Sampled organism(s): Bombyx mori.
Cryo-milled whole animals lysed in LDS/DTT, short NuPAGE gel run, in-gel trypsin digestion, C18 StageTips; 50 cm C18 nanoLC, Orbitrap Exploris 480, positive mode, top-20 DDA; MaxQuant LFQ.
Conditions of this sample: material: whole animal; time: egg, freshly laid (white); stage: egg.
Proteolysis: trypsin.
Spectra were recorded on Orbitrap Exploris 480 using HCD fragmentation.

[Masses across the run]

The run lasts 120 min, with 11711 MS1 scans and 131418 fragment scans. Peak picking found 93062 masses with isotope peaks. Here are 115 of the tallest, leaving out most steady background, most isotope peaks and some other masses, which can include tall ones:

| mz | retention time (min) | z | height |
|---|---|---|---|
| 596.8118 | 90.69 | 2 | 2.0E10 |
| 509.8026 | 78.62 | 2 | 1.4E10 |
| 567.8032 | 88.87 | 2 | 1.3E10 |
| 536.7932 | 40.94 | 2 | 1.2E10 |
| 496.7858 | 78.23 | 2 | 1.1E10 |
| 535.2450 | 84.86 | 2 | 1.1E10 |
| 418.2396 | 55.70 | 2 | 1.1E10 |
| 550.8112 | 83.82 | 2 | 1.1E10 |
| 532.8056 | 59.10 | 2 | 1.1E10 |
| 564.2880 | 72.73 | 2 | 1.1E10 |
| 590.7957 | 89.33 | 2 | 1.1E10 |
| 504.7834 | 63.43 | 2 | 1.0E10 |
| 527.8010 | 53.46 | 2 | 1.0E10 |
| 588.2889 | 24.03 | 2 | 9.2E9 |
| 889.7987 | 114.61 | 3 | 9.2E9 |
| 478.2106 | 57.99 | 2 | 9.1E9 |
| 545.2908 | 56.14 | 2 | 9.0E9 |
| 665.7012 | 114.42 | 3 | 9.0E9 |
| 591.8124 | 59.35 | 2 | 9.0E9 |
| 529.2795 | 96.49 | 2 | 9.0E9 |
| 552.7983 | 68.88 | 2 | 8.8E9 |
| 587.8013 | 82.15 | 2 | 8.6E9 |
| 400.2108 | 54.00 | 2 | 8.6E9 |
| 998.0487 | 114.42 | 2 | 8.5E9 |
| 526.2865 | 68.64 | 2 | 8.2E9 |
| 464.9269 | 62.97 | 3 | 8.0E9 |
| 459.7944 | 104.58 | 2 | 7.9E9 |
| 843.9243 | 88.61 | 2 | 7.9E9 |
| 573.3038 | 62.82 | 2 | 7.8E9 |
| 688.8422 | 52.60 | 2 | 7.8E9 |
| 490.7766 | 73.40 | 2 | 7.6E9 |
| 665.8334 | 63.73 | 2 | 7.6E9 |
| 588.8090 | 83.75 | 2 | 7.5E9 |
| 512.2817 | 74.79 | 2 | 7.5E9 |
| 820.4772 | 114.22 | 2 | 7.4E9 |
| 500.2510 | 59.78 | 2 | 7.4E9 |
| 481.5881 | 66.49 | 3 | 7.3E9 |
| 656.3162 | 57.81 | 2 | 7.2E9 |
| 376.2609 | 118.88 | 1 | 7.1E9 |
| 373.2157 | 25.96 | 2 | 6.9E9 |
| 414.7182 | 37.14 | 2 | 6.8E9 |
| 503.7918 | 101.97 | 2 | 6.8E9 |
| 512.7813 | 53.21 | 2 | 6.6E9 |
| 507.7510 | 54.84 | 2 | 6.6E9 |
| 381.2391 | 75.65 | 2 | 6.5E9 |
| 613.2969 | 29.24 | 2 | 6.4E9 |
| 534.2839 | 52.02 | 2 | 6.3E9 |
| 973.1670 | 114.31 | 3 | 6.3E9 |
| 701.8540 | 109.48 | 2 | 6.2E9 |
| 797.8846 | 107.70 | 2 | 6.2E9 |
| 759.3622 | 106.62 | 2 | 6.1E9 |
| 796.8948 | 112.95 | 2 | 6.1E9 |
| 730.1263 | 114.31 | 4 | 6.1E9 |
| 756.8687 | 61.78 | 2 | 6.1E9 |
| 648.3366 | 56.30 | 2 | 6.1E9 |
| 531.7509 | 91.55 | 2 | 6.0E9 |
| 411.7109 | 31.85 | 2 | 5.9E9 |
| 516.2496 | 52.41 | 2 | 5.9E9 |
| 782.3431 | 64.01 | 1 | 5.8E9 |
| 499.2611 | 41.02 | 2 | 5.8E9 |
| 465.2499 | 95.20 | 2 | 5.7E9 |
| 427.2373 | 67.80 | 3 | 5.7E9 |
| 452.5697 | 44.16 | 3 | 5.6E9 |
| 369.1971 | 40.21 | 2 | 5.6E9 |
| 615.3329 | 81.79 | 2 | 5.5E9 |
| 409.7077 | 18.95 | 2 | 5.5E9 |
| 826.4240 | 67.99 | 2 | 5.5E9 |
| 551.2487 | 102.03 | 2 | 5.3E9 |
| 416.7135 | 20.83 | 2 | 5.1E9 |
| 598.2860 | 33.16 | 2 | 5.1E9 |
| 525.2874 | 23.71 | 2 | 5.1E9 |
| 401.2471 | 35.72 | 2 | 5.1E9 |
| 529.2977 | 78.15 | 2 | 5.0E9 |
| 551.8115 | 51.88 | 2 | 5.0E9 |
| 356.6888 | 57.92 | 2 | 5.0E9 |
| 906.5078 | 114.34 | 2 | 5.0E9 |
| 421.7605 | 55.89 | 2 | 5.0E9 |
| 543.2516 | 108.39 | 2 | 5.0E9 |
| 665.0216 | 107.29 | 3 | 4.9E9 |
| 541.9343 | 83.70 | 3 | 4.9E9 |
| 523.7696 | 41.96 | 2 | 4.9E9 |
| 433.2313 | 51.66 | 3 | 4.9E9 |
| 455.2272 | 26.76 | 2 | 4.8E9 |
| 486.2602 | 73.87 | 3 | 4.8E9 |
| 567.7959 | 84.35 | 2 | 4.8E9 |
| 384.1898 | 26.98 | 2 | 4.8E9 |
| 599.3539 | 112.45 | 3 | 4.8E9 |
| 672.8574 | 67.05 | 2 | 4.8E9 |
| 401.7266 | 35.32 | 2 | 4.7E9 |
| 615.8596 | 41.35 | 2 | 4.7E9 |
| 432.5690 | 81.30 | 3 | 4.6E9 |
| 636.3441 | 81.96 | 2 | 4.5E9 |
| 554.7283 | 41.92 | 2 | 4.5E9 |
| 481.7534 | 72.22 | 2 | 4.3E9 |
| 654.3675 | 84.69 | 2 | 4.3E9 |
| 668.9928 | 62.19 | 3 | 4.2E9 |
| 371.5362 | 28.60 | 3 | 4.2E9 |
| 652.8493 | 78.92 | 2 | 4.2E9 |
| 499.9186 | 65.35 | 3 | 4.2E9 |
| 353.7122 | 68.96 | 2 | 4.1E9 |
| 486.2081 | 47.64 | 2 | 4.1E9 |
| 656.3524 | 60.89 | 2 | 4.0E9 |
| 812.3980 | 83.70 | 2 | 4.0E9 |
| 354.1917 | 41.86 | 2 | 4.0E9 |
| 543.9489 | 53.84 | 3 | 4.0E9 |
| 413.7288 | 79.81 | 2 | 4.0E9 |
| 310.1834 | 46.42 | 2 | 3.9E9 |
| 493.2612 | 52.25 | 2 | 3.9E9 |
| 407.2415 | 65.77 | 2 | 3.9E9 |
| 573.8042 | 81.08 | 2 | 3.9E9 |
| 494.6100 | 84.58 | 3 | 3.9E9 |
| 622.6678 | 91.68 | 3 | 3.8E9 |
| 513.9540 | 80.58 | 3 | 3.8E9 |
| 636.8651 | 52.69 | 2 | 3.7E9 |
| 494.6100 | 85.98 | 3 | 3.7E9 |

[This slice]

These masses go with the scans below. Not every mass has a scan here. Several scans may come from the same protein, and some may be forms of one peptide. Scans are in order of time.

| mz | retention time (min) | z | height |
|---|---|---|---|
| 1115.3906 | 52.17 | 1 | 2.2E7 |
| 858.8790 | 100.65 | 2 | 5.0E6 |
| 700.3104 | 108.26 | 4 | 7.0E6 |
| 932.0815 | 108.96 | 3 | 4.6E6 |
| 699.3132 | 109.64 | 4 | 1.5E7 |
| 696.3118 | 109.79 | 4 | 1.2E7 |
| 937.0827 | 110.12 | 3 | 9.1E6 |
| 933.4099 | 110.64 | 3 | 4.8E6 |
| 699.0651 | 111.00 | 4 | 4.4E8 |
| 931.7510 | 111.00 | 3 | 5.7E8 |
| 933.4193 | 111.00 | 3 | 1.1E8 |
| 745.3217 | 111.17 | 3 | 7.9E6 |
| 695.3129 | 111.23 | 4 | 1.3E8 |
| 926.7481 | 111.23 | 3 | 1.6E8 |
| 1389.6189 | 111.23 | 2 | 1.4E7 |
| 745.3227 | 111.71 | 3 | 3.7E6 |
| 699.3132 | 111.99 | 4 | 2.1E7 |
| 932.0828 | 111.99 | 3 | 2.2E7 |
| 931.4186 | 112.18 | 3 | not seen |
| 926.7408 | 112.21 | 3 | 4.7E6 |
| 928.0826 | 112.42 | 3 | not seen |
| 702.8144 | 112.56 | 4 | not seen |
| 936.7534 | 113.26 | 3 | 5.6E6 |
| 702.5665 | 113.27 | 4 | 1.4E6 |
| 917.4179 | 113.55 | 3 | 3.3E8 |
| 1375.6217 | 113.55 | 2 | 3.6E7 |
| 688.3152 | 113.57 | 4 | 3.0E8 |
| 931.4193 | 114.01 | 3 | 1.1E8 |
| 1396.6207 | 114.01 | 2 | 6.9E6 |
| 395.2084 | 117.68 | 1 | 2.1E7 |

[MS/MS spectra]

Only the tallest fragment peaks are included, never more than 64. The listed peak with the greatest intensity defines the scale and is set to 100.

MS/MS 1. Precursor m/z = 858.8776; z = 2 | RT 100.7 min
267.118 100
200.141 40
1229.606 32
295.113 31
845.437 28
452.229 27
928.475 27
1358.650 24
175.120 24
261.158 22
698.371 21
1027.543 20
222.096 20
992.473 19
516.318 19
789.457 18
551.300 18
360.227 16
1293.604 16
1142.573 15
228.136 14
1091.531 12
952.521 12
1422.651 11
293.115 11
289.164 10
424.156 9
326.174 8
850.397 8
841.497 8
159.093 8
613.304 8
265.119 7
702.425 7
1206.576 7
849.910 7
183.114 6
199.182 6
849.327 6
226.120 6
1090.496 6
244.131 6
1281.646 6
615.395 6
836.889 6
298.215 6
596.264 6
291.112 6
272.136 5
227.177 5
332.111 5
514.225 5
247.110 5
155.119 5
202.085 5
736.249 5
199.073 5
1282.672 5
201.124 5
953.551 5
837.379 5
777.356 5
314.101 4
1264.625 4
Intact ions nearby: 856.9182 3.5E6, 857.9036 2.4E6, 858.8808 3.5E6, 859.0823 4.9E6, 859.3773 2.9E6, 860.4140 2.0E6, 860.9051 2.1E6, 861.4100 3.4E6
Suggested sequence: MYESDVM[Oxidation]FFVYNR [confident]
Source protein: Low molecular mass lipoprotein PBMHP-6 (P09334)
Annotated peaks:
| m/z | ion |
|---|---|
| 267.118 | a2 |
| 1229.606 | y10-CH4SO |
| 295.113 | b2 |
| 845.437 | y6 |
| 452.229 | y3 |
| 928.475 | y7-CH4SO |
| 1358.650 | y11-CH4SO |
| 175.120 | y1 |
| 698.371 | y5 |
| 1027.543 | y8-CH4SO |
| 992.473 | y7 |
| 551.300 | y4 |
| 1293.604 | y10 |
| 1142.573 | y9-CH4SO |
| 1091.531 | y8 |
| 1422.651 | y11 |
| 293.115 | YE internal |
| 289.164 | y2 |
| 424.156 | b3 |
| 265.119 | YE-CO internal |
| 1206.576 | y9 |
| 272.136 | y2-NH3 |
| 332.111 | ESD internal |
| 314.101 | ESD-H2O internal |

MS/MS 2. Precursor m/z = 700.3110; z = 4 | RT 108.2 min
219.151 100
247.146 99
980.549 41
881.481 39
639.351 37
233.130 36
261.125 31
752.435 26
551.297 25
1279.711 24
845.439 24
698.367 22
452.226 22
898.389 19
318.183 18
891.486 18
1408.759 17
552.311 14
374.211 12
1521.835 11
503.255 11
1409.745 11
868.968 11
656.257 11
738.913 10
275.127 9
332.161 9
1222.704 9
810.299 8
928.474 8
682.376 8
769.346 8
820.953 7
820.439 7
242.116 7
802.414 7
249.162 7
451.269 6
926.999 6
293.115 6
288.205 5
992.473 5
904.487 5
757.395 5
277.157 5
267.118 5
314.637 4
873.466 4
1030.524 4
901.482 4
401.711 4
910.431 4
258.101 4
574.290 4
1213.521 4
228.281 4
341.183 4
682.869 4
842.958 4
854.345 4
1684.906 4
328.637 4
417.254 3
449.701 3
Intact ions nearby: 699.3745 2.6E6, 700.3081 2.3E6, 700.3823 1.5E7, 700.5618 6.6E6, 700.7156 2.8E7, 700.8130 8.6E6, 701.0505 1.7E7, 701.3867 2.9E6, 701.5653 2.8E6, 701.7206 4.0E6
Compared with scan 1, the neutral mass is about 1081.47 Da heavier. Recurring here: scan 1's y3, y4, y5, y6 and y7.
Suggested sequence: HHW[Dioxidation]YLEPSMYESDVM[Oxidation]FFVYNR [probable]
Source protein: Low molecular mass lipoprotein PBMHP-6 (P09334)
Annotated peaks:
| m/z | ion |
|---|---|
| 551.297 | y4 |
| 845.439 | y6 |
| 698.367 | y5 |
| 452.226 | y3 |
| 898.389 | b6 |
| 656.257 | b4 |
| 275.127 | b2 |
| 928.474 | y7-CH4SO |
| 769.346 | b5 |
| 992.473 | y7 |
| 1213.521 | b9 |
| 854.345 | b13 2+ |
| 328.637 | b4 2+ |
| 449.701 | b6 2+ |

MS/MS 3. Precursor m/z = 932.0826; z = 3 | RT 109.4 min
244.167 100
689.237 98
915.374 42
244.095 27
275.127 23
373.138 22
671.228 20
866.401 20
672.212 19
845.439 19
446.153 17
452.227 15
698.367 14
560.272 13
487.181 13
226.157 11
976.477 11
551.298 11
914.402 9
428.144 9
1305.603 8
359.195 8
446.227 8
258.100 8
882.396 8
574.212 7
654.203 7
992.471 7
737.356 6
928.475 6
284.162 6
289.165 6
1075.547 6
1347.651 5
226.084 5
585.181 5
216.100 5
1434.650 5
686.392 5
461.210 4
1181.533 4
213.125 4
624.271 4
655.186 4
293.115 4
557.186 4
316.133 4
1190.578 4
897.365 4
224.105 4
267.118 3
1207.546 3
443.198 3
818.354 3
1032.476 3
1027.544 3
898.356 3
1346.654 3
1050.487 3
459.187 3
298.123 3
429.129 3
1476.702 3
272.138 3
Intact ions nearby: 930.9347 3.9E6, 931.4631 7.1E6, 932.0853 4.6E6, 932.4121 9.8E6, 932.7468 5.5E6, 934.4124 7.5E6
Relative to scan 2, this peptide measures about 3.99 Da lighter. The peaks in common include scan 2's b2, y3, y4, y5 and y6.
Suggested sequence: HHWYLEPSM[Oxidation]YES[Formyl]DVMFFVYNR [probable]
Source protein: Low molecular mass lipoprotein PBMHP-6 (P09334)
Annotated peaks:
| m/z | ion |
|---|---|
| 275.127 | b2 |
| 866.401 | b6 |
| 845.439 | y6 |
| 452.227 | y3 |
| 698.367 | y5 |
| 976.477 | y7 |
| 551.298 | y4 |
| 1305.603 | y10 |
| 737.356 | b5 |
| 289.165 | y2 |
| 1075.547 | y8 |
| 1434.650 | y11 |
| 461.210 | b3 |
| 624.271 | b4 |
| 1190.578 | y9 |
| 443.198 | b3-H2O |
| 1032.476 | b8-H2O |
| 1050.487 | b8 |
| 272.138 | y2-NH3 |

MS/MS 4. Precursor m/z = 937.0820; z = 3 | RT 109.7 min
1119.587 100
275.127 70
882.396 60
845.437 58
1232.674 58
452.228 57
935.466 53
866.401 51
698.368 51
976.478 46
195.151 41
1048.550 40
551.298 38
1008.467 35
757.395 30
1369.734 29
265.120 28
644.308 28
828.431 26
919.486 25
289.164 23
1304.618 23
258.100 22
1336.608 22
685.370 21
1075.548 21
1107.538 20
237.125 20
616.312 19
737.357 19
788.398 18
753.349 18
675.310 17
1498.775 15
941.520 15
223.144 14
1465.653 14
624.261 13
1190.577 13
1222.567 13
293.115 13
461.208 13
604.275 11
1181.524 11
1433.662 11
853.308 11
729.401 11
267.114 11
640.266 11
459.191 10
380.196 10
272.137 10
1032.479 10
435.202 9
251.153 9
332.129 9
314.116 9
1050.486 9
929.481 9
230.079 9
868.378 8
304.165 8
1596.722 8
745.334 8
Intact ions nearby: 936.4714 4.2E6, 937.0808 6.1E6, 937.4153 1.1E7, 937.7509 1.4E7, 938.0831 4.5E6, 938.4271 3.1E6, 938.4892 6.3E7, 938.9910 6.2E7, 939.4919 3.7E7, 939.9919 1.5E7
Suggested sequence: no peptide assigned

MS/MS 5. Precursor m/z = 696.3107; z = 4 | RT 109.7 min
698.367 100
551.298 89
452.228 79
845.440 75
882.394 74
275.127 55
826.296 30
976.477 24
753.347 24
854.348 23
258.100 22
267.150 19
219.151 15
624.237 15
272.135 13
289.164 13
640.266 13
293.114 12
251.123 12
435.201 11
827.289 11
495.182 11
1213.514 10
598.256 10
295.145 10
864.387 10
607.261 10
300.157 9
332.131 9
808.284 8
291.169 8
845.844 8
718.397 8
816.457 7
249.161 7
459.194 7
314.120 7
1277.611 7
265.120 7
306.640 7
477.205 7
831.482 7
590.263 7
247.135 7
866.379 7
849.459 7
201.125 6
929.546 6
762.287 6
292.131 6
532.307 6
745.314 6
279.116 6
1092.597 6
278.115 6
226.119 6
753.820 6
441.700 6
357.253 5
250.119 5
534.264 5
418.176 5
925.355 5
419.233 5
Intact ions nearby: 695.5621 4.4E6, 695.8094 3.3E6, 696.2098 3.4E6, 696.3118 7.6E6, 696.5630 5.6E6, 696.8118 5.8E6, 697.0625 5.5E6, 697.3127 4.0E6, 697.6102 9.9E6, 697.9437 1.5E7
Relative to scan 3, the neutral mass is about 12.01 Da lighter. The peaks in common include that scan's b2, y2, y3, y4, y5, y6 and y7.
Suggested sequence: HHW[Oxidation]YLEPSM[Oxidation]YESDVMFFVYNR [likely]; else HHW[Oxidation]YLEP[Oxidation]SMYESDVMFFVYNR [unlikely]
Source protein: Low molecular mass lipoprotein PBMHP-6 (P09334)
Annotated peaks for the first candidate:
| m/z | ion |
|---|---|
| 698.367 | y5 |
| 551.298 | y4 |
| 452.228 | y3 |
| 845.440 | y6 |
| 882.394 | b6 |
| 275.127 | b2 |
| 976.477 | y7 |
| 753.347 | b5 |
| 854.348 | b13 2+ |
| 267.150 | FF-CO internal |
| 624.237 | PSM[Oxidation]YE internal |
| 272.135 | y2-NH3 |
| 289.164 | y2 |
| 640.266 | b4 |
| 293.114 | YE internal |
| 251.123 | MF-CO internal |
| 435.201 | y3-NH3 |
| 1213.514 | b9 |
| 598.256 | b9-H2O 2+ |
| 295.145 | FF internal |
| 864.387 | b6-H2O |
| 607.261 | b9 2+ |
| 332.131 | PSM[Oxidation] internal |
| 459.194 | b3-H2O |
| 314.120 | PSM[Oxidation]-H2O internal |
| 1277.611 | y10 |
| 265.120 | YE-CO internal |
| 477.205 | b3 |
| 247.135 | a2 |
| 279.116 | MF internal |
| 278.115 | YN internal |
| 441.700 | b6 2+ |
| 250.119 | YN-CO internal |
| 534.264 | y4-NH3 |

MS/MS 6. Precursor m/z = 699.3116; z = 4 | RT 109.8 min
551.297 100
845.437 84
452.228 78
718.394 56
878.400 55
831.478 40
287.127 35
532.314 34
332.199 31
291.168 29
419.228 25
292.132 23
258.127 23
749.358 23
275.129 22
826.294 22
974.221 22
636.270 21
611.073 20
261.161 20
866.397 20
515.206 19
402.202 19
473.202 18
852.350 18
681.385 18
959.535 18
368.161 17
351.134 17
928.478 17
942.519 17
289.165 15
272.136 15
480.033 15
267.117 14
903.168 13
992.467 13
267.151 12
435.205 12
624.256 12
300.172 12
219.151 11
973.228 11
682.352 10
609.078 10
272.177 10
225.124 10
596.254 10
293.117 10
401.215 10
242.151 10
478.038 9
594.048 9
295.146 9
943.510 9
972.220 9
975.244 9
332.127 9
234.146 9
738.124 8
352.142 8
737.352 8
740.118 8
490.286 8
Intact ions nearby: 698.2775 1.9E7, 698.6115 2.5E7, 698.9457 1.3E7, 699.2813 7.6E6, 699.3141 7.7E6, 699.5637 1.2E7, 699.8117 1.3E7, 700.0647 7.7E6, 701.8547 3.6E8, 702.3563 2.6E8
Suggested sequence: HHWYLEPSMYES[Formyl]DVM[Oxidation]FFVYNR [possible]; else HHWYLEPS[Formyl]MYESDVM[Oxidation]FFVYNR [possible]
Source protein: Low molecular mass lipoprotein PBMHP-6 (P09334)
Annotated peaks for the first candidate:
| m/z | ion |
|---|---|
| 551.297 | y4 |
| 845.437 | y6 |
| 452.228 | y3 |
| 275.129 | b2 |
| 866.397 | b6 |
| 852.350 | b13 2+ |
| 928.478 | y7-CH4SO |
| 289.165 | y2 |
| 272.136 | y2-NH3 |
| 992.467 | y7 |
| 435.205 | y3-NH3 |
| 624.256 | b4 |
| 737.352 | b5 |

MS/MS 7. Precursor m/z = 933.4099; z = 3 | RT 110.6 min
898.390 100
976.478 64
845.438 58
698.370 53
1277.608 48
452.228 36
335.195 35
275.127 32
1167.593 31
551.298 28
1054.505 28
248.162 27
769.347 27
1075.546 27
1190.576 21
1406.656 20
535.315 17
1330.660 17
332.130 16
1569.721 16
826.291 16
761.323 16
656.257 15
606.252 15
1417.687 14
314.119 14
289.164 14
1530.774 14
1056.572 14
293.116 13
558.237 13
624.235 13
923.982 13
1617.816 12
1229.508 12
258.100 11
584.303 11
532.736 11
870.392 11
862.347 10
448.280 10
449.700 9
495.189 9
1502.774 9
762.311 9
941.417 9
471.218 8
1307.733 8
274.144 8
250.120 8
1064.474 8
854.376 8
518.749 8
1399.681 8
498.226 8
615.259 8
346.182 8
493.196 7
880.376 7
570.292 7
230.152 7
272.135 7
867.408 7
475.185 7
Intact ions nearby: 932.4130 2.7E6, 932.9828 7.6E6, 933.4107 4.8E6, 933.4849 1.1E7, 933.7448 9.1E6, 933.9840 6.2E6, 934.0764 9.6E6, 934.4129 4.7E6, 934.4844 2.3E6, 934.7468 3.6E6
Same neutral mass as scan 2, in a different charge state, but 2 min later. A modification may sit on another residue here, which would move the fragments between the two sites. Recurring here: that scan's b4, b5, b6, b6 2+, y3, y4, y5 and y6.
Suggested sequence: HHW[Dioxidation]YLEPSM[Oxidation]YESDVMFFVYNR [probable]
Source protein: Low molecular mass lipoprotein PBMHP-6 (P09334)
Annotated peaks:
| m/z | ion |
|---|---|
| 898.390 | b6 |
| 976.478 | y7 |
| 845.438 | y6 |
| 698.370 | y5 |
| 1277.608 | y10 |
| 452.228 | y3 |
| 275.127 | b2 |
| 551.298 | y4 |
| 769.347 | b5 |
| 1075.546 | y8 |
| 1190.576 | y9 |
| 1406.656 | y11 |
| 332.130 | PSM[Oxidation] internal |
| 1569.721 | y12 |
| 656.257 | b4 |
| 606.252 | b9-H2O 2+ |
| 314.119 | PSM[Oxidation]-H2O internal |
| 289.164 | y2 |
| 293.116 | YE internal |
| 624.235 | PSM[Oxidation]YE internal |
| 1229.508 | b9 |
| 532.736 | b8-H2O 2+ |
| 870.392 | a6 |
| 862.347 | b13 2+ |
| 449.700 | b6 2+ |
| 1064.474 | b8-H2O |
| 498.226 | b7 2+ |
| 615.259 | b9 2+ |
| 493.196 | b3 |
| 880.376 | b6-H2O |
| 272.135 | y2-NH3 |
| 475.185 | b3-H2O |

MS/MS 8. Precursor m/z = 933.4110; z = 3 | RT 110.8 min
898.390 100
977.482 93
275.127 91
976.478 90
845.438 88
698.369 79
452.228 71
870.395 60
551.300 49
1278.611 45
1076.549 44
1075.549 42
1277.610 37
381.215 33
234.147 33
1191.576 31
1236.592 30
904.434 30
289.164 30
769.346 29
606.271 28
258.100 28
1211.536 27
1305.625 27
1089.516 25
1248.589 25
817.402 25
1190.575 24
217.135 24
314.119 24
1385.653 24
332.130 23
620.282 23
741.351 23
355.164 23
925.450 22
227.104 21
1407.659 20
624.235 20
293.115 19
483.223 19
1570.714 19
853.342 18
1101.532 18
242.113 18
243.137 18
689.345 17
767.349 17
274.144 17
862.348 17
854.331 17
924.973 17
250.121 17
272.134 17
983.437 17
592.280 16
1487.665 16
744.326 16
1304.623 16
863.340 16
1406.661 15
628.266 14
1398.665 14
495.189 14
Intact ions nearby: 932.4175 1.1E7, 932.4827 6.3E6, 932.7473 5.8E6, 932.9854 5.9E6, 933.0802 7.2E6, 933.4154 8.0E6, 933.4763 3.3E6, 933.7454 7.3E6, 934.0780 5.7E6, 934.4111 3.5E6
The same precursor as scan 7 and at about the same time. The peaks in common include scan 7's y4, y5, y6, y7, y8, y9, y10 and y11.
Suggested sequence: HHW[Dioxidation]YLEPSM[Oxidation]YESDVMFFVYNR [likely]
Source protein: Low molecular mass lipoprotein PBMHP-6 (P09334), if the peptide is right
Annotated peaks:
| m/z | ion |
|---|---|
| 898.390 | b6 |
| 977.482 | y7 13C |
| 275.127 | b2 |
| 976.478 | y7 |
| 845.438 | y6 |
| 698.369 | y5 |
| 452.228 | y3 |
| 870.395 | a6 |
| 551.300 | y4 |
| 1278.611 | y10 13C |
| 1076.549 | y8 13C |
| 1075.549 | y8 |
| 1277.610 | y10 |
| 1191.576 | y9 13C |
| 289.164 | y2 |
| 769.346 | b5 |
| 1190.575 | y9 |
| 314.119 | PSM[Oxidation]-H2O internal |
| 332.130 | PSM[Oxidation] internal |
| 741.351 | a5 |
| 227.104 | EP internal |
| 1407.659 | y11 13C |
| 624.235 | PSM[Oxidation]YE internal |
| 293.115 | YE internal |
| 853.342 | b13-H2O 2+ |
| 243.137 | LE internal |
| 862.348 | b13 2+ |
| 272.134 | y2-NH3 |
| 1406.661 | y11 |

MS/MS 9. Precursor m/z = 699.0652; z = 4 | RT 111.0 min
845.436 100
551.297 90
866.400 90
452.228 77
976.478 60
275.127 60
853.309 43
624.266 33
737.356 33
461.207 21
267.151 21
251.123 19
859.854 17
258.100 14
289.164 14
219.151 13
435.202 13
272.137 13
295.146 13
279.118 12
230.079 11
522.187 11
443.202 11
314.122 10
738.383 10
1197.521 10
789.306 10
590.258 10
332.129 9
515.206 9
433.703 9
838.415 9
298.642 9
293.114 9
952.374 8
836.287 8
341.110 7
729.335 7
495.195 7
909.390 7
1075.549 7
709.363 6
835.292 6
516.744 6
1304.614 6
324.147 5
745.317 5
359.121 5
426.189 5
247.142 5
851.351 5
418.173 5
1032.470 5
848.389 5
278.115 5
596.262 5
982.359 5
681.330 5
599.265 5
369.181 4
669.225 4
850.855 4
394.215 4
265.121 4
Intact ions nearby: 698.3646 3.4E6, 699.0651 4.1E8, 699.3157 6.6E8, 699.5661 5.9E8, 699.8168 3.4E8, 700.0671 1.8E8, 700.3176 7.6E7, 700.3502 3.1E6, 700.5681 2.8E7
Suggested sequence: not identified

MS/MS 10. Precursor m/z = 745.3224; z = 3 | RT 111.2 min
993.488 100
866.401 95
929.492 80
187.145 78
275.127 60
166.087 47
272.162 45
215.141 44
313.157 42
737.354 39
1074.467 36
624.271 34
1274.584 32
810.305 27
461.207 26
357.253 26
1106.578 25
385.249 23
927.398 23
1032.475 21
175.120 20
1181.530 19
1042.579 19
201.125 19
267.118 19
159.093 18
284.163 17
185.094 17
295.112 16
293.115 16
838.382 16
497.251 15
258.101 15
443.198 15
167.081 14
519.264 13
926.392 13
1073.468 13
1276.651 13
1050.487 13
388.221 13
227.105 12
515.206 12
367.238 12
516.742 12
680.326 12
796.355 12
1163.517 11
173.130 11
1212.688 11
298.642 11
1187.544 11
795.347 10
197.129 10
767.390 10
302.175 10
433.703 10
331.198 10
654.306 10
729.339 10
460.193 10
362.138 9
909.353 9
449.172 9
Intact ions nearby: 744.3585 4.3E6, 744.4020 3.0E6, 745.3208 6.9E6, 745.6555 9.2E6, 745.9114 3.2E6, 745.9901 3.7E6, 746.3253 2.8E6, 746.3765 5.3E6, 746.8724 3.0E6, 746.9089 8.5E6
Compared with scan 3, the neutral mass is about 560.28 Da lighter. Recurring here: that scan's b2, b3, b4, b5, b6 and b8.
Suggested sequence: HHWYLEPSMYESDVM[Oxidation]FF [confident]
Source protein: Low molecular mass lipoprotein PBMHP-6 (P09334)
Annotated peaks:
| m/z | ion |
|---|---|
| 866.401 | b6 |
| 275.127 | b2 |
| 166.087 | y1 |
| 313.157 | y2 |
| 737.354 | b5 |
| 624.271 | b4 |
| 461.207 | b3 |
| 1032.475 | b8-H2O |
| 1181.530 | b9 |
| 159.093 | immonium W |
| 443.198 | b3-H2O |
| 1050.487 | b8 |
| 516.742 | b8-H2O 2+ |
| 1163.517 | b9-H2O |
| 433.703 | b6 2+ |
| 460.193 | y3 |
| 362.138 | DVM[Oxidation] internal |
| 449.172 | SDVM[Oxidation] internal |

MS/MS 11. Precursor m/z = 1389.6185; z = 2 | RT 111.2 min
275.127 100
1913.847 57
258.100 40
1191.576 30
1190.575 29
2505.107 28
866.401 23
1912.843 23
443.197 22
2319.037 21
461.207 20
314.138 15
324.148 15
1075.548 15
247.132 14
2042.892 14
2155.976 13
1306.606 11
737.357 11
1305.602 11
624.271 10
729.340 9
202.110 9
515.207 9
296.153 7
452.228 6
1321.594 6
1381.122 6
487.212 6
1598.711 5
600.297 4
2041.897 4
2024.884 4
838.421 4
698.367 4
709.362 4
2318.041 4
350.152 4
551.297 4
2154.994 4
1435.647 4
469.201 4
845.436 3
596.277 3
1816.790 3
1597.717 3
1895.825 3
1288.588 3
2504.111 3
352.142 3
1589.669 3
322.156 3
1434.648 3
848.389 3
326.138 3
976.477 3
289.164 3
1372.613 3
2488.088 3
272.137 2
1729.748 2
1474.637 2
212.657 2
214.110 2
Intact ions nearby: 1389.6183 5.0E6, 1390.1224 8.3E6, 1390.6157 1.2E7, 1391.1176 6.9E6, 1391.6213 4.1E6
Compared with scan 3, this peptide measures about 16.00 Da lighter. Shared peaks include scan 3's y4, y5, y6, y7, y8, y9, y10 and y11.
Suggested sequence: HHWYLEPSMYES[Formyl]DVMFFVYNR [probable]
Source protein: Low molecular mass lipoprotein PBMHP-6 (P09334)
Annotated peaks:
| m/z | ion |
|---|---|
| 275.127 | b2 |
| 1191.576 | y9 13C |
| 1190.575 | y9 |
| 866.401 | b6 |
| 1912.843 | y15 |
| 443.197 | b3-H2O |
| 461.207 | b3 |
| 314.138 | EPS internal |
| 324.148 | HW internal |
| 1075.548 | y8 |
| 247.132 | a2 |
| 1306.606 | y10 13C |
| 737.357 | b5 |
| 1305.602 | y10 |
| 624.271 | b4 |
| 296.153 | HW-CO internal |
| 452.228 | y3 |
| 487.212 | HWY internal |
| 1598.711 | y12 13C |
| 600.297 | HWYL internal |
| 2041.897 | y16 |
| 698.367 | y5 |
| 709.362 | a5 |
| 2318.041 | y18 |
| 350.152 | WY internal |
| 551.297 | y4 |
| 1435.647 | y11 13C |
| 845.436 | y6 |
| 596.277 | a4 |
| 1597.717 | y12 |
| 1895.825 | y15-NH3 |
| 2504.111 | y19 |
| 322.156 | WY-CO internal |
| 1434.648 | y11 |
| 848.389 | b6-H2O |
| 976.477 | y7 |
| 289.164 | y2 |
| 272.137 | y2-NH3 |

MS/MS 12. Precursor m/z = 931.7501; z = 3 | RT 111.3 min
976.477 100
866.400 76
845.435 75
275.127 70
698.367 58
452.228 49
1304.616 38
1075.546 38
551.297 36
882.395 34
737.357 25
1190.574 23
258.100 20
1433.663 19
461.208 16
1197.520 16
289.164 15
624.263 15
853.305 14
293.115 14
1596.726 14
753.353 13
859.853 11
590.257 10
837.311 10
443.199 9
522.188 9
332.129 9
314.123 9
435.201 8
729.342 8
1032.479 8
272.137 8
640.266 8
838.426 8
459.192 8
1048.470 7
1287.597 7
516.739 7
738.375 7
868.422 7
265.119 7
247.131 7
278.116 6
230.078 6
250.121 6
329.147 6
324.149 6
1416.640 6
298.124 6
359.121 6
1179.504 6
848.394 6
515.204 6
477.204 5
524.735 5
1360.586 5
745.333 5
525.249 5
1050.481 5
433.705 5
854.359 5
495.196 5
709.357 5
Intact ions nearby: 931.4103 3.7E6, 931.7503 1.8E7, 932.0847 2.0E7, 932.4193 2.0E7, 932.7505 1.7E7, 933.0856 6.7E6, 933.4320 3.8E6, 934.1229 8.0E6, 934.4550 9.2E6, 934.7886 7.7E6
Suggested sequence: no peptide assigned

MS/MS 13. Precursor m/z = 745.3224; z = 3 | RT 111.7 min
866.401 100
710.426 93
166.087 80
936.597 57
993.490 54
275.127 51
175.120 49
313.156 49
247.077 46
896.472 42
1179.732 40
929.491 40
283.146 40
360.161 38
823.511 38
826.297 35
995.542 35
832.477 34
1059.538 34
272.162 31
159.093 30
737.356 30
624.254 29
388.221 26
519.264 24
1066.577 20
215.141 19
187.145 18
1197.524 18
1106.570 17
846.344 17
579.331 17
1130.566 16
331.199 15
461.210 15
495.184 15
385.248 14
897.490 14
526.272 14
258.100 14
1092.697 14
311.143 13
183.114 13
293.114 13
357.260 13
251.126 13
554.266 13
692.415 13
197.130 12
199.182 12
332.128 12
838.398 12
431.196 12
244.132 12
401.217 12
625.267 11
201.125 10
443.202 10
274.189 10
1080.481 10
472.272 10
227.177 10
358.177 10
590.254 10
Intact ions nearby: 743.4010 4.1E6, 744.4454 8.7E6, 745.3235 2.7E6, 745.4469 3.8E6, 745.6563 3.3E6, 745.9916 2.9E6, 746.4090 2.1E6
Same precursor as scan 10. A modification may sit on another residue here, which would move the fragments between the two sites. Recurring here: scan 10's b2, b3, b5, b6, y1 and y2.
Suggested sequence: HHWYLEPSM[Oxidation]YESDVMFF [probable]; else HHWYLEP[Oxidation]SMYESDVMFF [unlikely]
Source protein: Low molecular mass lipoprotein PBMHP-6 (P09334)
Annotated peaks for the first candidate:
| m/z | ion |
|---|---|
| 866.401 | b6 |
| 166.087 | y1 |
| 275.127 | b2 |
| 313.156 | y2 |
| 159.093 | immonium W |
| 737.356 | b5 |
| 1197.524 | b9 |
| 846.344 | b13 2+ |
| 461.210 | b3 |
| 332.128 | PSM[Oxidation] internal |
| 443.202 | b3-H2O |
| 590.254 | b9-H2O 2+ |

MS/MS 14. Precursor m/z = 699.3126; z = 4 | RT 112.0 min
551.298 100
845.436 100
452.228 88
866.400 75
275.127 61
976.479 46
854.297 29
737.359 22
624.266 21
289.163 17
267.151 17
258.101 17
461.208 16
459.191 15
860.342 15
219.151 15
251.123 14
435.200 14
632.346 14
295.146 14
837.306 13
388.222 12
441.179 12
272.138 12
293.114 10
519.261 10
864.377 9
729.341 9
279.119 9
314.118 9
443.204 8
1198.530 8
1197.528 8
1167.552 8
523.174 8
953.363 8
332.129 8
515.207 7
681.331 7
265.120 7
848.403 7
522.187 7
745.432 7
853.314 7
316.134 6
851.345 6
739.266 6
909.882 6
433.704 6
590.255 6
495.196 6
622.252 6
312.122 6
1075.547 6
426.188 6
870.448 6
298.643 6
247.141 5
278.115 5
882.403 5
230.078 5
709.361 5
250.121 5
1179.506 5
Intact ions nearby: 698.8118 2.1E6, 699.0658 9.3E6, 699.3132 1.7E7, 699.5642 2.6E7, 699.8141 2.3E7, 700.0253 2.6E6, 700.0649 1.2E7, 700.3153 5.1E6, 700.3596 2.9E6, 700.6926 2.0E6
The same neutral mass as scan 3, at another charge, but 3 min later. Recurring here: scan 3's b5, b6, y2, y3, y4, y6, y7 and y8.
Suggested sequence: HHWYLEPSM[Oxidation]YES[Formyl]DVMFFVYNR [likely]; else HHWYLEPS[Formyl]M[Oxidation]YESDVMFFVYNR [unlikely]; else HHWYLEP[Oxidation]SMYES[Formyl]DVMFFVYNR [unlikely]
Source protein: Low molecular mass lipoprotein PBMHP-6 (P09334)
Annotated peaks for the first candidate:
| m/z | ion |
|---|---|
| 551.298 | y4 |
| 845.436 | y6 |
| 452.228 | y3 |
| 866.400 | b6 |
| 275.127 | b2 |
| 976.479 | y7 |
| 737.359 | b5 |
| 624.266 | b4 |
| 289.163 | y2 |
| 267.151 | FF-CO internal |
| 461.208 | b3 |
| 860.342 | b13 2+ |
| 251.123 | MF-CO internal |
| 435.200 | y3-NH3 |
| 295.146 | FF internal |
| 272.138 | y2-NH3 |
| 293.114 | YE internal |
| 279.119 | MF internal |
| 314.118 | PSM[Oxidation]-H2O internal |
| 1198.530 | b9 13C |
| 1197.528 | b9 |
| 523.174 | YES[Formyl]D internal |
| 332.129 | PSM[Oxidation] internal |
| 265.120 | YE-CO internal |
| 851.345 | b13-H2O 2+ |
| 739.266 | PSM[Oxidation]YES[Formyl] internal |
| 909.882 | b14 2+ |
| 433.704 | b6 2+ |
| 590.255 | b9-H2O 2+ |
| 495.196 | PSM[Oxidation]Y internal |
| 1075.547 | y8 |
| 426.188 | MFF internal |
| 278.115 | YN internal |
| 709.361 | a5 |
| 250.121 | YN-CO internal |
| 1179.506 | b9-H2O |

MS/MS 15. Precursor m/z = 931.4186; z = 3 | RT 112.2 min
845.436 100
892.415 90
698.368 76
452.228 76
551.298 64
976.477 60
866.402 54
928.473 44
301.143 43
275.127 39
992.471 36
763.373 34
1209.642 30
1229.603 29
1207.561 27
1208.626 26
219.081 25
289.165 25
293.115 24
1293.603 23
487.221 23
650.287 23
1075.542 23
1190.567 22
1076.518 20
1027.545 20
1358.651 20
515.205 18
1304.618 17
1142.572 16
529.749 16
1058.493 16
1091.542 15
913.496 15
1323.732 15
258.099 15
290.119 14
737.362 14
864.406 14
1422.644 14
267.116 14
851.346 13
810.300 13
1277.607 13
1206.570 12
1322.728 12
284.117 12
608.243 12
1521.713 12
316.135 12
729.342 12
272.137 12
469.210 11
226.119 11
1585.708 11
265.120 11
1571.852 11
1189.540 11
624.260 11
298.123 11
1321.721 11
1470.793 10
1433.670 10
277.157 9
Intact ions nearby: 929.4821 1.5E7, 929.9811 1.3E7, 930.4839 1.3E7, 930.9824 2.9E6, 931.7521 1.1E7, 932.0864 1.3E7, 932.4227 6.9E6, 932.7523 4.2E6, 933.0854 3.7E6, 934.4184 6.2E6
Suggested sequence: [Delta:H(2)C(2)]-HHWYLEPSMYESDVM[Oxidation]FFVYNR [possible]
Source protein: Low molecular mass lipoprotein PBMHP-6 (P09334), if the peptide is right
Annotated peaks:
| m/z | ion |
|---|---|
| 845.436 | y6 |
| 892.415 | b6 |
| 698.368 | y5 |
| 452.228 | y3 |
| 551.298 | y4 |
| 928.473 | y7-CH4SO |
| 301.143 | b2 |
| 992.471 | y7 |
| 763.373 | b5 |
| 1229.603 | y10-CH4SO |
| 219.081 | SM internal |
| 289.165 | y2 |
| 293.115 | YE internal |
| 1293.603 | y10 |
| 487.221 | b3 |
| 650.287 | b4 |
| 1027.545 | y8-CH4SO |
| 1358.651 | y11-CH4SO |
| 1142.572 | y9-CH4SO |
| 529.749 | b8-H2O 2+ |
| 1058.493 | b8-H2O |
| 1091.542 | y8 |
| 1422.644 | y11 |
| 1206.570 | y9 |
| 608.243 | PSMYE internal |
| 1521.713 | y12-CH4SO |
| 316.135 | PSM internal |
| 272.137 | y2-NH3 |
| 469.210 | b3-H2O |
| 1585.708 | y12 |
| 265.120 | YE-CO internal |
| 1189.540 | b9-H2O |
| 298.123 | PSM-H2O internal |
| 277.157 | YL internal |

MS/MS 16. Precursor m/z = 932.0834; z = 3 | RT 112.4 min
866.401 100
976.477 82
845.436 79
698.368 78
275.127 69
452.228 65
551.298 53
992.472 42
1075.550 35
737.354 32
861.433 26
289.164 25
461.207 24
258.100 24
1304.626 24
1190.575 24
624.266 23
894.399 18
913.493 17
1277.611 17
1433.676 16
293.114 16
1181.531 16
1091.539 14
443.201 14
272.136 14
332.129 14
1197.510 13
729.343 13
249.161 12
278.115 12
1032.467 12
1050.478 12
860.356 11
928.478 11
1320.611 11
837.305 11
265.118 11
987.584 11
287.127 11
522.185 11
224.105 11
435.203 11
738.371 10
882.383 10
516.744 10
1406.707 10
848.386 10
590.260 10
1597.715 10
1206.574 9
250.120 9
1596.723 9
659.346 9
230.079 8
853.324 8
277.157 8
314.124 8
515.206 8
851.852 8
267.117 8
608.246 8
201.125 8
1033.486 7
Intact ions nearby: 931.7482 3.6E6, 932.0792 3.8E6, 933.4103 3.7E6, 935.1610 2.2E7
Suggested sequence: no confident match

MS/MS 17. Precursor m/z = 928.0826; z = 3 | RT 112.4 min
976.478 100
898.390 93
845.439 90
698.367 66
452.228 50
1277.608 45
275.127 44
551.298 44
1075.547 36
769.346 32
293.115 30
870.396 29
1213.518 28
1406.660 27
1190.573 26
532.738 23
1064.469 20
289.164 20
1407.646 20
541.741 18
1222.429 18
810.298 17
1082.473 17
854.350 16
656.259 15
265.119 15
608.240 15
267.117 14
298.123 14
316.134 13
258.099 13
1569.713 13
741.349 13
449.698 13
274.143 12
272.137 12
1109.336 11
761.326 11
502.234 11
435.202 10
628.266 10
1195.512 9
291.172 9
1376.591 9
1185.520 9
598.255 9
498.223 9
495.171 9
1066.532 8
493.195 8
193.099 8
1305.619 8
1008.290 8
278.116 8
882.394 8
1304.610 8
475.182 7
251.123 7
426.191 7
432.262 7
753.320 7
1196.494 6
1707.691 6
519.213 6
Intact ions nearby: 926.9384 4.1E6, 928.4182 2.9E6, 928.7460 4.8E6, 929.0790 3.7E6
Compared with scan 7, this peptide measures about 15.98 Da lighter. The peaks in common include that scan's y5, y6, y7, y8, y9, y10, y11 and y12. Moved by the same mass, divided by the ion's charge: scan 7's b9 to 1213.518, b13 2+ to 854.350.
Suggested sequence: HHW[Dioxidation]YLEPSMYESDVMFFVYNR [probable]
Source protein: Low molecular mass lipoprotein PBMHP-6 (P09334)
Annotated peaks:
| m/z | ion |
|---|---|
| 976.478 | y7 |
| 898.390 | b6 |
| 845.439 | y6 |
| 698.367 | y5 |
| 452.228 | y3 |
| 1277.608 | y10 |
| 275.127 | b2 |
| 551.298 | y4 |
| 1075.547 | y8 |
| 769.346 | b5 |
| 293.115 | YE internal |
| 870.396 | a6 |
| 1213.518 | b9 |
| 1406.660 | y11 |
| 1190.573 | y9 |
| 532.738 | b8-H2O 2+ |
| 1064.469 | b8-H2O |
| 289.164 | y2 |
| 541.741 | b8 2+ |
| 1082.473 | b8 |
| 854.350 | b13 2+ |
| 656.259 | b4 |
| 265.119 | YE-CO internal |
| 608.240 | PSMYE internal |
| 298.123 | PSM-H2O internal |
| 316.134 | PSM internal |
| 1569.713 | y12 |
| 741.349 | a5 |
| 449.698 | b6 2+ |
| 272.137 | y2-NH3 |
| 435.202 | y3-NH3 |
| 628.266 | a4 |
| 1195.512 | b9-H2O |
| 1376.591 | b10 |
| 1185.520 | a9 |
| 598.255 | b9-H2O 2+ |
| 498.223 | b7 2+ |
| 493.195 | b3 |
| 278.116 | YN internal |
| 882.394 | y20 3+ |
| 475.182 | b3-H2O |
| 426.191 | MFF internal |
| 753.320 | b11 2+ |
| 1707.691 | b13 |

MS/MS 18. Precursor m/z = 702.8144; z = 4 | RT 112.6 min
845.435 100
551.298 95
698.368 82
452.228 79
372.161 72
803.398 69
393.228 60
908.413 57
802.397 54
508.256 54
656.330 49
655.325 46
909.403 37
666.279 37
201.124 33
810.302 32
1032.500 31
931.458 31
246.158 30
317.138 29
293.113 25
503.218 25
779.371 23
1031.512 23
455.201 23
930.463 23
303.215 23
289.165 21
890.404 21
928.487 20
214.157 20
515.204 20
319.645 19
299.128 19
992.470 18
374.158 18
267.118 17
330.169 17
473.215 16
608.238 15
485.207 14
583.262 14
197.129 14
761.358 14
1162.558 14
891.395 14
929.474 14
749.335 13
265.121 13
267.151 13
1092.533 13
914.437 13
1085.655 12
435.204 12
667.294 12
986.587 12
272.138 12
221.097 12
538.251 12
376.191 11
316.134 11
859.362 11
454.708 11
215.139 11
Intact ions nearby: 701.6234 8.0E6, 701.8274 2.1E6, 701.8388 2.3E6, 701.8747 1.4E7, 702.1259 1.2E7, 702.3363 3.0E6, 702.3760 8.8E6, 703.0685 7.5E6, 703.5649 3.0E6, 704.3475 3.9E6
Against scan 2, this peptide measures about 10.01 Da heavier. Shared peaks include that scan's y3, y4, y5, y6 and y7. Shifted by that mass, divided by the ion's charge: that scan's b4 to 666.279, b5 to 779.371, b6 to 908.413, b6 2+ to 454.708, b13 2+ to 859.362.
Suggested sequence: [Acetyl]-HHWYLEPSMYESDVM[Oxidation]FFVYNR [probable]
Source protein: Low molecular mass lipoprotein PBMHP-6 (P09334)
Annotated peaks:
| m/z | ion |
|---|---|
| 845.435 | y6 |
| 551.298 | y4 |
| 698.368 | y5 |
| 452.228 | y3 |
| 908.413 | b6 |
| 666.279 | b4 |
| 317.138 | b2 |
| 503.218 | b3 |
| 779.371 | b5 |
| 289.165 | y2 |
| 890.404 | b6-H2O |
| 299.128 | b2-H2O |
| 992.470 | y7 |
| 485.207 | b3-H2O |
| 761.358 | b5-H2O |
| 435.204 | y3-NH3 |
| 272.138 | y2-NH3 |
| 316.134 | PSM internal |
| 859.362 | b13 2+ |
| 454.708 | b6 2+ |

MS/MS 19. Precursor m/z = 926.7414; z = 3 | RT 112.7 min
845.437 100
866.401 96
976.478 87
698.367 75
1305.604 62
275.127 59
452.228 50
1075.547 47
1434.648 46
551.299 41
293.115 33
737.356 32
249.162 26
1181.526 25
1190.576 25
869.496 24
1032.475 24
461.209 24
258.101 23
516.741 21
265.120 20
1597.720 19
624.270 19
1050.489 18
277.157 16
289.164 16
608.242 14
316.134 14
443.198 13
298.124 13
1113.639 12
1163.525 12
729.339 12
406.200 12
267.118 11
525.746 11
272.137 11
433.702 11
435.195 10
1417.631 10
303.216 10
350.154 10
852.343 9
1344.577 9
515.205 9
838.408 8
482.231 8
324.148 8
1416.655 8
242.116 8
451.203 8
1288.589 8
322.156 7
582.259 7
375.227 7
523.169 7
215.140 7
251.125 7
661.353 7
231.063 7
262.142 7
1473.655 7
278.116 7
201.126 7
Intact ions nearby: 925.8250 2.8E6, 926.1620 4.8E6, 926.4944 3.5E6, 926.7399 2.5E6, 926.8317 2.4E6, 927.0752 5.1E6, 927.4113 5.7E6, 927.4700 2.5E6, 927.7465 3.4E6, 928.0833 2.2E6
The same neutral mass as scan 11, at another charge. Shared peaks include that scan's y5, y6, y7, y8, y9, y10, y11 and y12.
Suggested sequence: HHWYLEPSMYES[Formyl]DVMFFVYNR [probable]
Source protein: Low molecular mass lipoprotein PBMHP-6 (P09334)
Annotated peaks:
| m/z | ion |
|---|---|
| 845.437 | y6 |
| 866.401 | b6 |
| 976.478 | y7 |
| 698.367 | y5 |
| 1305.604 | y10 |
| 275.127 | b2 |
| 452.228 | y3 |
| 1075.547 | y8 |
| 1434.648 | y11 |
| 551.299 | y4 |
| 293.115 | YE internal |
| 737.356 | b5 |
| 249.162 | YL-CO internal |
| 1181.526 | b9 |
| 1190.576 | y9 |
| 1032.475 | b8-H2O |
| 461.209 | b3 |
| 516.741 | b8-H2O 2+ |
| 265.120 | YE-CO internal |
| 1597.720 | y12 |
| 624.270 | b4 |
| 1050.489 | b8 |
| 277.157 | YL internal |
| 289.164 | y2 |
| 608.242 | PSMYE internal |
| 316.134 | PSM internal |
| 443.198 | b3-H2O |
| 298.124 | PSM-H2O internal |
| 1163.525 | b9-H2O |
| 406.200 | YLE internal |
| 525.746 | b8 2+ |
| 272.137 | y2-NH3 |
| 433.702 | b6 2+ |
| 1417.631 | y11-NH3 |
| 350.154 | WY internal |
| 852.343 | b13 2+ |
| 838.408 | a6 |
| 482.231 | b7 2+ |
| 324.148 | HW internal |
| 322.156 | WY-CO internal |
| 582.259 | b9-H2O 2+ |
| 523.169 | YES[Formyl]D internal |
| 231.063 | S[Formyl]D internal |
| 278.116 | YN internal |

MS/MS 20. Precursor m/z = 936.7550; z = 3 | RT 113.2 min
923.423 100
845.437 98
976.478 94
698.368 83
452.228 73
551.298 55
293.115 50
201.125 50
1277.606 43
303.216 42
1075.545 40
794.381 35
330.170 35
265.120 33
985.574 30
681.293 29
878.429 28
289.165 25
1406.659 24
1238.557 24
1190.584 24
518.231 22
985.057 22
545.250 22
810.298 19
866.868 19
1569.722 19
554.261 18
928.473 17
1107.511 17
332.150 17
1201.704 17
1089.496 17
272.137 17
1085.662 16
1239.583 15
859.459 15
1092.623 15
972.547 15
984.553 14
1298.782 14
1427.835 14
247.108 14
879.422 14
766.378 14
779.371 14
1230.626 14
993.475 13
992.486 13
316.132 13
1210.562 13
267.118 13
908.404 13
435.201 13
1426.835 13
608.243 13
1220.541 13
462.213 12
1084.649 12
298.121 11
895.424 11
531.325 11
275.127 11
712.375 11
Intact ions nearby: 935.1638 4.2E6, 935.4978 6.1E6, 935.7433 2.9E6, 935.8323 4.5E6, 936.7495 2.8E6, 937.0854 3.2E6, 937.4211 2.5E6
Suggested sequence: no reliable match

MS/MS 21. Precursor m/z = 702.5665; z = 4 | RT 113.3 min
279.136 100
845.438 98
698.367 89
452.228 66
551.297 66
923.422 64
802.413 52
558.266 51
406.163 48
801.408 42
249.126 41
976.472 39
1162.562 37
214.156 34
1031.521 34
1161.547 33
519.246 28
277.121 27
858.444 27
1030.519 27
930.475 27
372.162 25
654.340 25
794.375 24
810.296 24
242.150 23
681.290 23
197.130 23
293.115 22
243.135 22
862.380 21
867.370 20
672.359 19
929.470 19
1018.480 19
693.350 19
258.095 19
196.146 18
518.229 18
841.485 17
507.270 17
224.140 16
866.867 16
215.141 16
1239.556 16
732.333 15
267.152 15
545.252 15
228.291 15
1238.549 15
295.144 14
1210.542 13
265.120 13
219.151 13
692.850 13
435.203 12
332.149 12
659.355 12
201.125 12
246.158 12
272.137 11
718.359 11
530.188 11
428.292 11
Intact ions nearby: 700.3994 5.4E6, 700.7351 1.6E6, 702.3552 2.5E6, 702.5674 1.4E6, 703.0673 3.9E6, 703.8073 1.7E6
Suggested sequence: HH[Carbamidomethyl]WYLEPSMYESDVMFFVYNR [unlikely]; else H[Carbamidomethyl]HWYLEPSMYESDVMFFVYNR [unlikely]; else [Carbamidomethyl]-HHWYLEPSMYESDVMFFVYNR [unlikely]
Source protein: Low molecular mass lipoprotein PBMHP-6 (P09334), if the peptide is right
Annotated peaks for the first candidate:
| m/z | ion |
|---|---|
| 845.438 | y6 |
| 698.367 | y5 |
| 452.228 | y3 |
| 551.297 | y4 |
| 923.422 | b6 |
| 976.472 | y7 |
| 794.375 | b5 |
| 681.290 | b4 |
| 867.370 | b13 2+ 13C |
| 518.229 | b3 |
| 866.867 | b13 2+ |
| 1239.556 | b9 13C |
| 545.252 | b8-H2O 2+ |
| 1238.549 | b9 |
| 435.203 | y3-NH3 |
| 332.149 | b2 |
| 272.137 | y2-NH3 |

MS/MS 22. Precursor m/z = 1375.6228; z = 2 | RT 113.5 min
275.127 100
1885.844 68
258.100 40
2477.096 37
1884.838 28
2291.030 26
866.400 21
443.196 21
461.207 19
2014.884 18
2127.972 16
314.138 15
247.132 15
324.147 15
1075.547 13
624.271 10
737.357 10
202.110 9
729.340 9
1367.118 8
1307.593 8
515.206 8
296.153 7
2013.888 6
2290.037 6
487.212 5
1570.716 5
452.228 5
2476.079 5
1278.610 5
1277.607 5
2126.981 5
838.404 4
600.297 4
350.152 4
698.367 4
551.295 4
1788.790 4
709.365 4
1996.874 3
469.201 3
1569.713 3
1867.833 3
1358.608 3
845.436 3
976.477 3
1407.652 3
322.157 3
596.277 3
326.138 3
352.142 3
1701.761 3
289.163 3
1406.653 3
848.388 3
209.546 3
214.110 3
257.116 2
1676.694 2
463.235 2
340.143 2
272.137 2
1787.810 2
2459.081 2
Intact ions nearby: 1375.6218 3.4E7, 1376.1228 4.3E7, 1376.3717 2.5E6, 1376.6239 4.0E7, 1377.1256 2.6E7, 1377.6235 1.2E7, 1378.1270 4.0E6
Against scan 19, this peptide measures about 27.97 Da lighter. Shared peaks include that scan's b6, y2, y3, y4, y5, y6, y7 and y8. Moved by the same mass: scan 19's y10 to 1277.607, y11 to 1406.653.
Suggested sequence: HHWYLEPSMYESDVMFFVYNR [confident]
Source protein: Low molecular mass lipoprotein PBMHP-6 (P09334)
Annotated peaks:
| m/z | ion |
|---|---|
| 275.127 | b2 |
| 1884.838 | y15 |
| 866.400 | b6 |
| 443.196 | b3-H2O |
| 461.207 | b3 |
| 314.138 | EPS internal |
| 247.132 | a2 |
| 324.147 | HW internal |
| 1075.547 | y8 |
| 624.271 | b4 |
| 737.357 | b5 |
| 1367.118 | precursor-NH3 2+ |
| 296.153 | HW-CO internal |
| 2013.888 | y16 |
| 2290.037 | y18 |
| 487.212 | HWY internal |
| 1570.716 | y12 13C |
| 452.228 | y3 |
| 1278.610 | y10 13C |
| 1277.607 | y10 |
| 2126.981 | y17 |
| 838.404 | a6 |
| 600.297 | HWYL internal |
| 350.152 | WY internal |
| 698.367 | y5 |
| 551.295 | y4 |
| 709.365 | a5 |
| 1996.874 | y16-NH3 |
| 1569.713 | y12 |
| 845.436 | y6 |
| 976.477 | y7 |
| 1407.652 | y11 13C |
| 322.157 | WY-CO internal |
| 596.277 | a4 |
| 289.163 | y2 |
| 1406.653 | y11 |
| 848.388 | b6-H2O |
| 257.116 | b2-H2O |
| 463.235 | WYL internal |
| 272.137 | y2-NH3 |
| 2459.081 | y19-NH3 |

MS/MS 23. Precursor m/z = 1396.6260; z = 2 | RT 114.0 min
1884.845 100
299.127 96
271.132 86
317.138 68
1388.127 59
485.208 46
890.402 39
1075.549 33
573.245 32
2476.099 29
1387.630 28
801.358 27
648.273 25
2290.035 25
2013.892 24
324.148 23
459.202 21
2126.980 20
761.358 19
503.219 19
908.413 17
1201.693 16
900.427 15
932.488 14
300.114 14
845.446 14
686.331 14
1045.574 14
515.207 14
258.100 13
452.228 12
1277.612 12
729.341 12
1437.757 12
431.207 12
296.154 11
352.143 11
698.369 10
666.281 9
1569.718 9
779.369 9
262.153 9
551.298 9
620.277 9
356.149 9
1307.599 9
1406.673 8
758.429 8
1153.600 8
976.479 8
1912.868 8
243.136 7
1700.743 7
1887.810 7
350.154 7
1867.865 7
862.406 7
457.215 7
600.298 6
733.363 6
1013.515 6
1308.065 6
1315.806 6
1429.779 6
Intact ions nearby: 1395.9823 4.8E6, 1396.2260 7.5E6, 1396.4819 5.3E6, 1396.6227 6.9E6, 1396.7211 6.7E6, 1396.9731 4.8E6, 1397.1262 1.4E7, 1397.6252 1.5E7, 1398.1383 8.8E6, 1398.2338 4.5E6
Against scan 18, the neutral mass is about 15.99 Da lighter. Shared peaks include that scan's b2, b3, b4, b5, b6, y3, y4 and y5. Shifted by that mass: that scan's y7 to 976.479.
Suggested sequence: [Acetyl]-HHWYLEPSMYESDVMFFVYNR [probable]
Source protein: Low molecular mass lipoprotein PBMHP-6 (P09334)
Annotated peaks:
| m/z | ion |
|---|---|
| 1884.845 | y15 |
| 299.127 | b2-H2O |
| 317.138 | b2 |
| 1388.127 | precursor-NH3 2+ |
| 485.208 | b3-H2O |
| 890.402 | b6-H2O |
| 1075.549 | y8 |
| 2476.099 | y19 |
| 1387.630 | precursor-H2O 2+ |
| 648.273 | b4-H2O |
| 2290.035 | y18 |
| 2013.892 | y16 |
| 324.148 | HW internal |
| 2126.980 | y17 |
| 761.358 | b5-H2O |
| 503.219 | b3 |
| 908.413 | b6 |
| 452.228 | y3 |
| 1277.612 | y10 |
| 296.154 | HW-CO internal |
| 698.369 | y5 |
| 666.281 | b4 |
| 1569.718 | y12 |
| 779.369 | b5 |
| 551.298 | y4 |
| 976.479 | y7 |
| 243.136 | LE internal |
| 350.154 | WY internal |
| 600.298 | HWYL internal |

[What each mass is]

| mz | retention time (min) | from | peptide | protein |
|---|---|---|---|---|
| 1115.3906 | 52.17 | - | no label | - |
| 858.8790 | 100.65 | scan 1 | MYESDVM[Oxidation]FFVYNR | Low molecular mass lipoprotein PBMHP-6 (P09334) |
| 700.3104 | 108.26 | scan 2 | HHW[Dioxidation]YLEPSMYESDVM[Oxidation]FFVYNR | Low molecular mass lipoprotein PBMHP-6 (P09334) |
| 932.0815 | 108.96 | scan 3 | HHWYLEPSM[Oxidation]YES[Formyl]DVMFFVYNR | Low molecular mass lipoprotein PBMHP-6 (P09334) |
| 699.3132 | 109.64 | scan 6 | HHWYLEPSMYES[Formyl]DVM[Oxidation]FFVYNR (site uncertain) | Low molecular mass lipoprotein PBMHP-6 (P09334) |
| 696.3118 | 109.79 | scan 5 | HHW[Oxidation]YLEPSM[Oxidation]YESDVMFFVYNR (site uncertain) | Low molecular mass lipoprotein PBMHP-6 (P09334) |
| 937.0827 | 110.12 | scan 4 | no label | - |
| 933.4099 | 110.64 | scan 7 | HHW[Dioxidation]YLEPSM[Oxidation]YESDVMFFVYNR | Low molecular mass lipoprotein PBMHP-6 (P09334) |
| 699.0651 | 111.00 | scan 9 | no label | - |
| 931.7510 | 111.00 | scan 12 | no label | - |
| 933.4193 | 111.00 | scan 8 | HHW[Dioxidation]YLEPSM[Oxidation]YESDVMFFVYNR (uncertain) | Low molecular mass lipoprotein PBMHP-6 (P09334), if the peptide is right |
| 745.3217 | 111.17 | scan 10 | HHWYLEPSMYESDVM[Oxidation]FF | Low molecular mass lipoprotein PBMHP-6 (P09334) |
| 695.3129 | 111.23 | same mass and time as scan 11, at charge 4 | HHWYLEPSMYES[Formyl]DVMFFVYNR | Low molecular mass lipoprotein PBMHP-6 (P09334) |
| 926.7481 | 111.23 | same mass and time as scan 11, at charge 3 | HHWYLEPSMYES[Formyl]DVMFFVYNR | Low molecular mass lipoprotein PBMHP-6 (P09334) |
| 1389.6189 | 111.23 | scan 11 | HHWYLEPSMYES[Formyl]DVMFFVYNR | Low molecular mass lipoprotein PBMHP-6 (P09334) |
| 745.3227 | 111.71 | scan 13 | HHWYLEPSM[Oxidation]YESDVMFF (site uncertain) | Low molecular mass lipoprotein PBMHP-6 (P09334) |
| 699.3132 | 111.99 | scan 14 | HHWYLEPSM[Oxidation]YES[Formyl]DVMFFVYNR (site uncertain) | Low molecular mass lipoprotein PBMHP-6 (P09334) |
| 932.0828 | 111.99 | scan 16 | no label | - |
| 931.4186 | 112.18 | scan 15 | [Delta:H(2)C(2)]-HHWYLEPSMYESDVM[Oxidation]FFVYNR (only a guess) | Low molecular mass lipoprotein PBMHP-6 (P09334), if the peptide is right |
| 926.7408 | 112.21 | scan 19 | HHWYLEPSMYES[Formyl]DVMFFVYNR | Low molecular mass lipoprotein PBMHP-6 (P09334) |
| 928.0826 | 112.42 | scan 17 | HHW[Dioxidation]YLEPSMYESDVMFFVYNR | Low molecular mass lipoprotein PBMHP-6 (P09334) |
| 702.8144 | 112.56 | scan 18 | [Acetyl]-HHWYLEPSMYESDVM[Oxidation]FFVYNR | Low molecular mass lipoprotein PBMHP-6 (P09334) |
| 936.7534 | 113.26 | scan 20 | no label | - |
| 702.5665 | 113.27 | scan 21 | HH[Carbamidomethyl]WYLEPSMYESDVMFFVYNR (only a guess) | Low molecular mass lipoprotein PBMHP-6 (P09334), if the peptide is right |
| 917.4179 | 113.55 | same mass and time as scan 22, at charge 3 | HHWYLEPSMYESDVMFFVYNR | Low molecular mass lipoprotein PBMHP-6 (P09334) |
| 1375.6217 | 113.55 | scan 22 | HHWYLEPSMYESDVMFFVYNR | Low molecular mass lipoprotein PBMHP-6 (P09334) |
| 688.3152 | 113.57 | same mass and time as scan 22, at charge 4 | HHWYLEPSMYESDVMFFVYNR | Low molecular mass lipoprotein PBMHP-6 (P09334) |
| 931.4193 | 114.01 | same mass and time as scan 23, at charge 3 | [Acetyl]-HHWYLEPSMYESDVMFFVYNR | Low molecular mass lipoprotein PBMHP-6 (P09334) |
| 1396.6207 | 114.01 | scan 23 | [Acetyl]-HHWYLEPSMYESDVMFFVYNR | Low molecular mass lipoprotein PBMHP-6 (P09334) |
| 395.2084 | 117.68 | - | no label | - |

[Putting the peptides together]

- Scans 1, 2, 3, 5, 6, 7, 10, 11, 13, 14, 17, 18, 19, 22 and 23: 3 peptides of Low molecular mass lipoprotein PBMHP-6 (P09334). These scans cover residues 195-215 of its 256 residues. Scans 8, 15 and 21 may belong here too.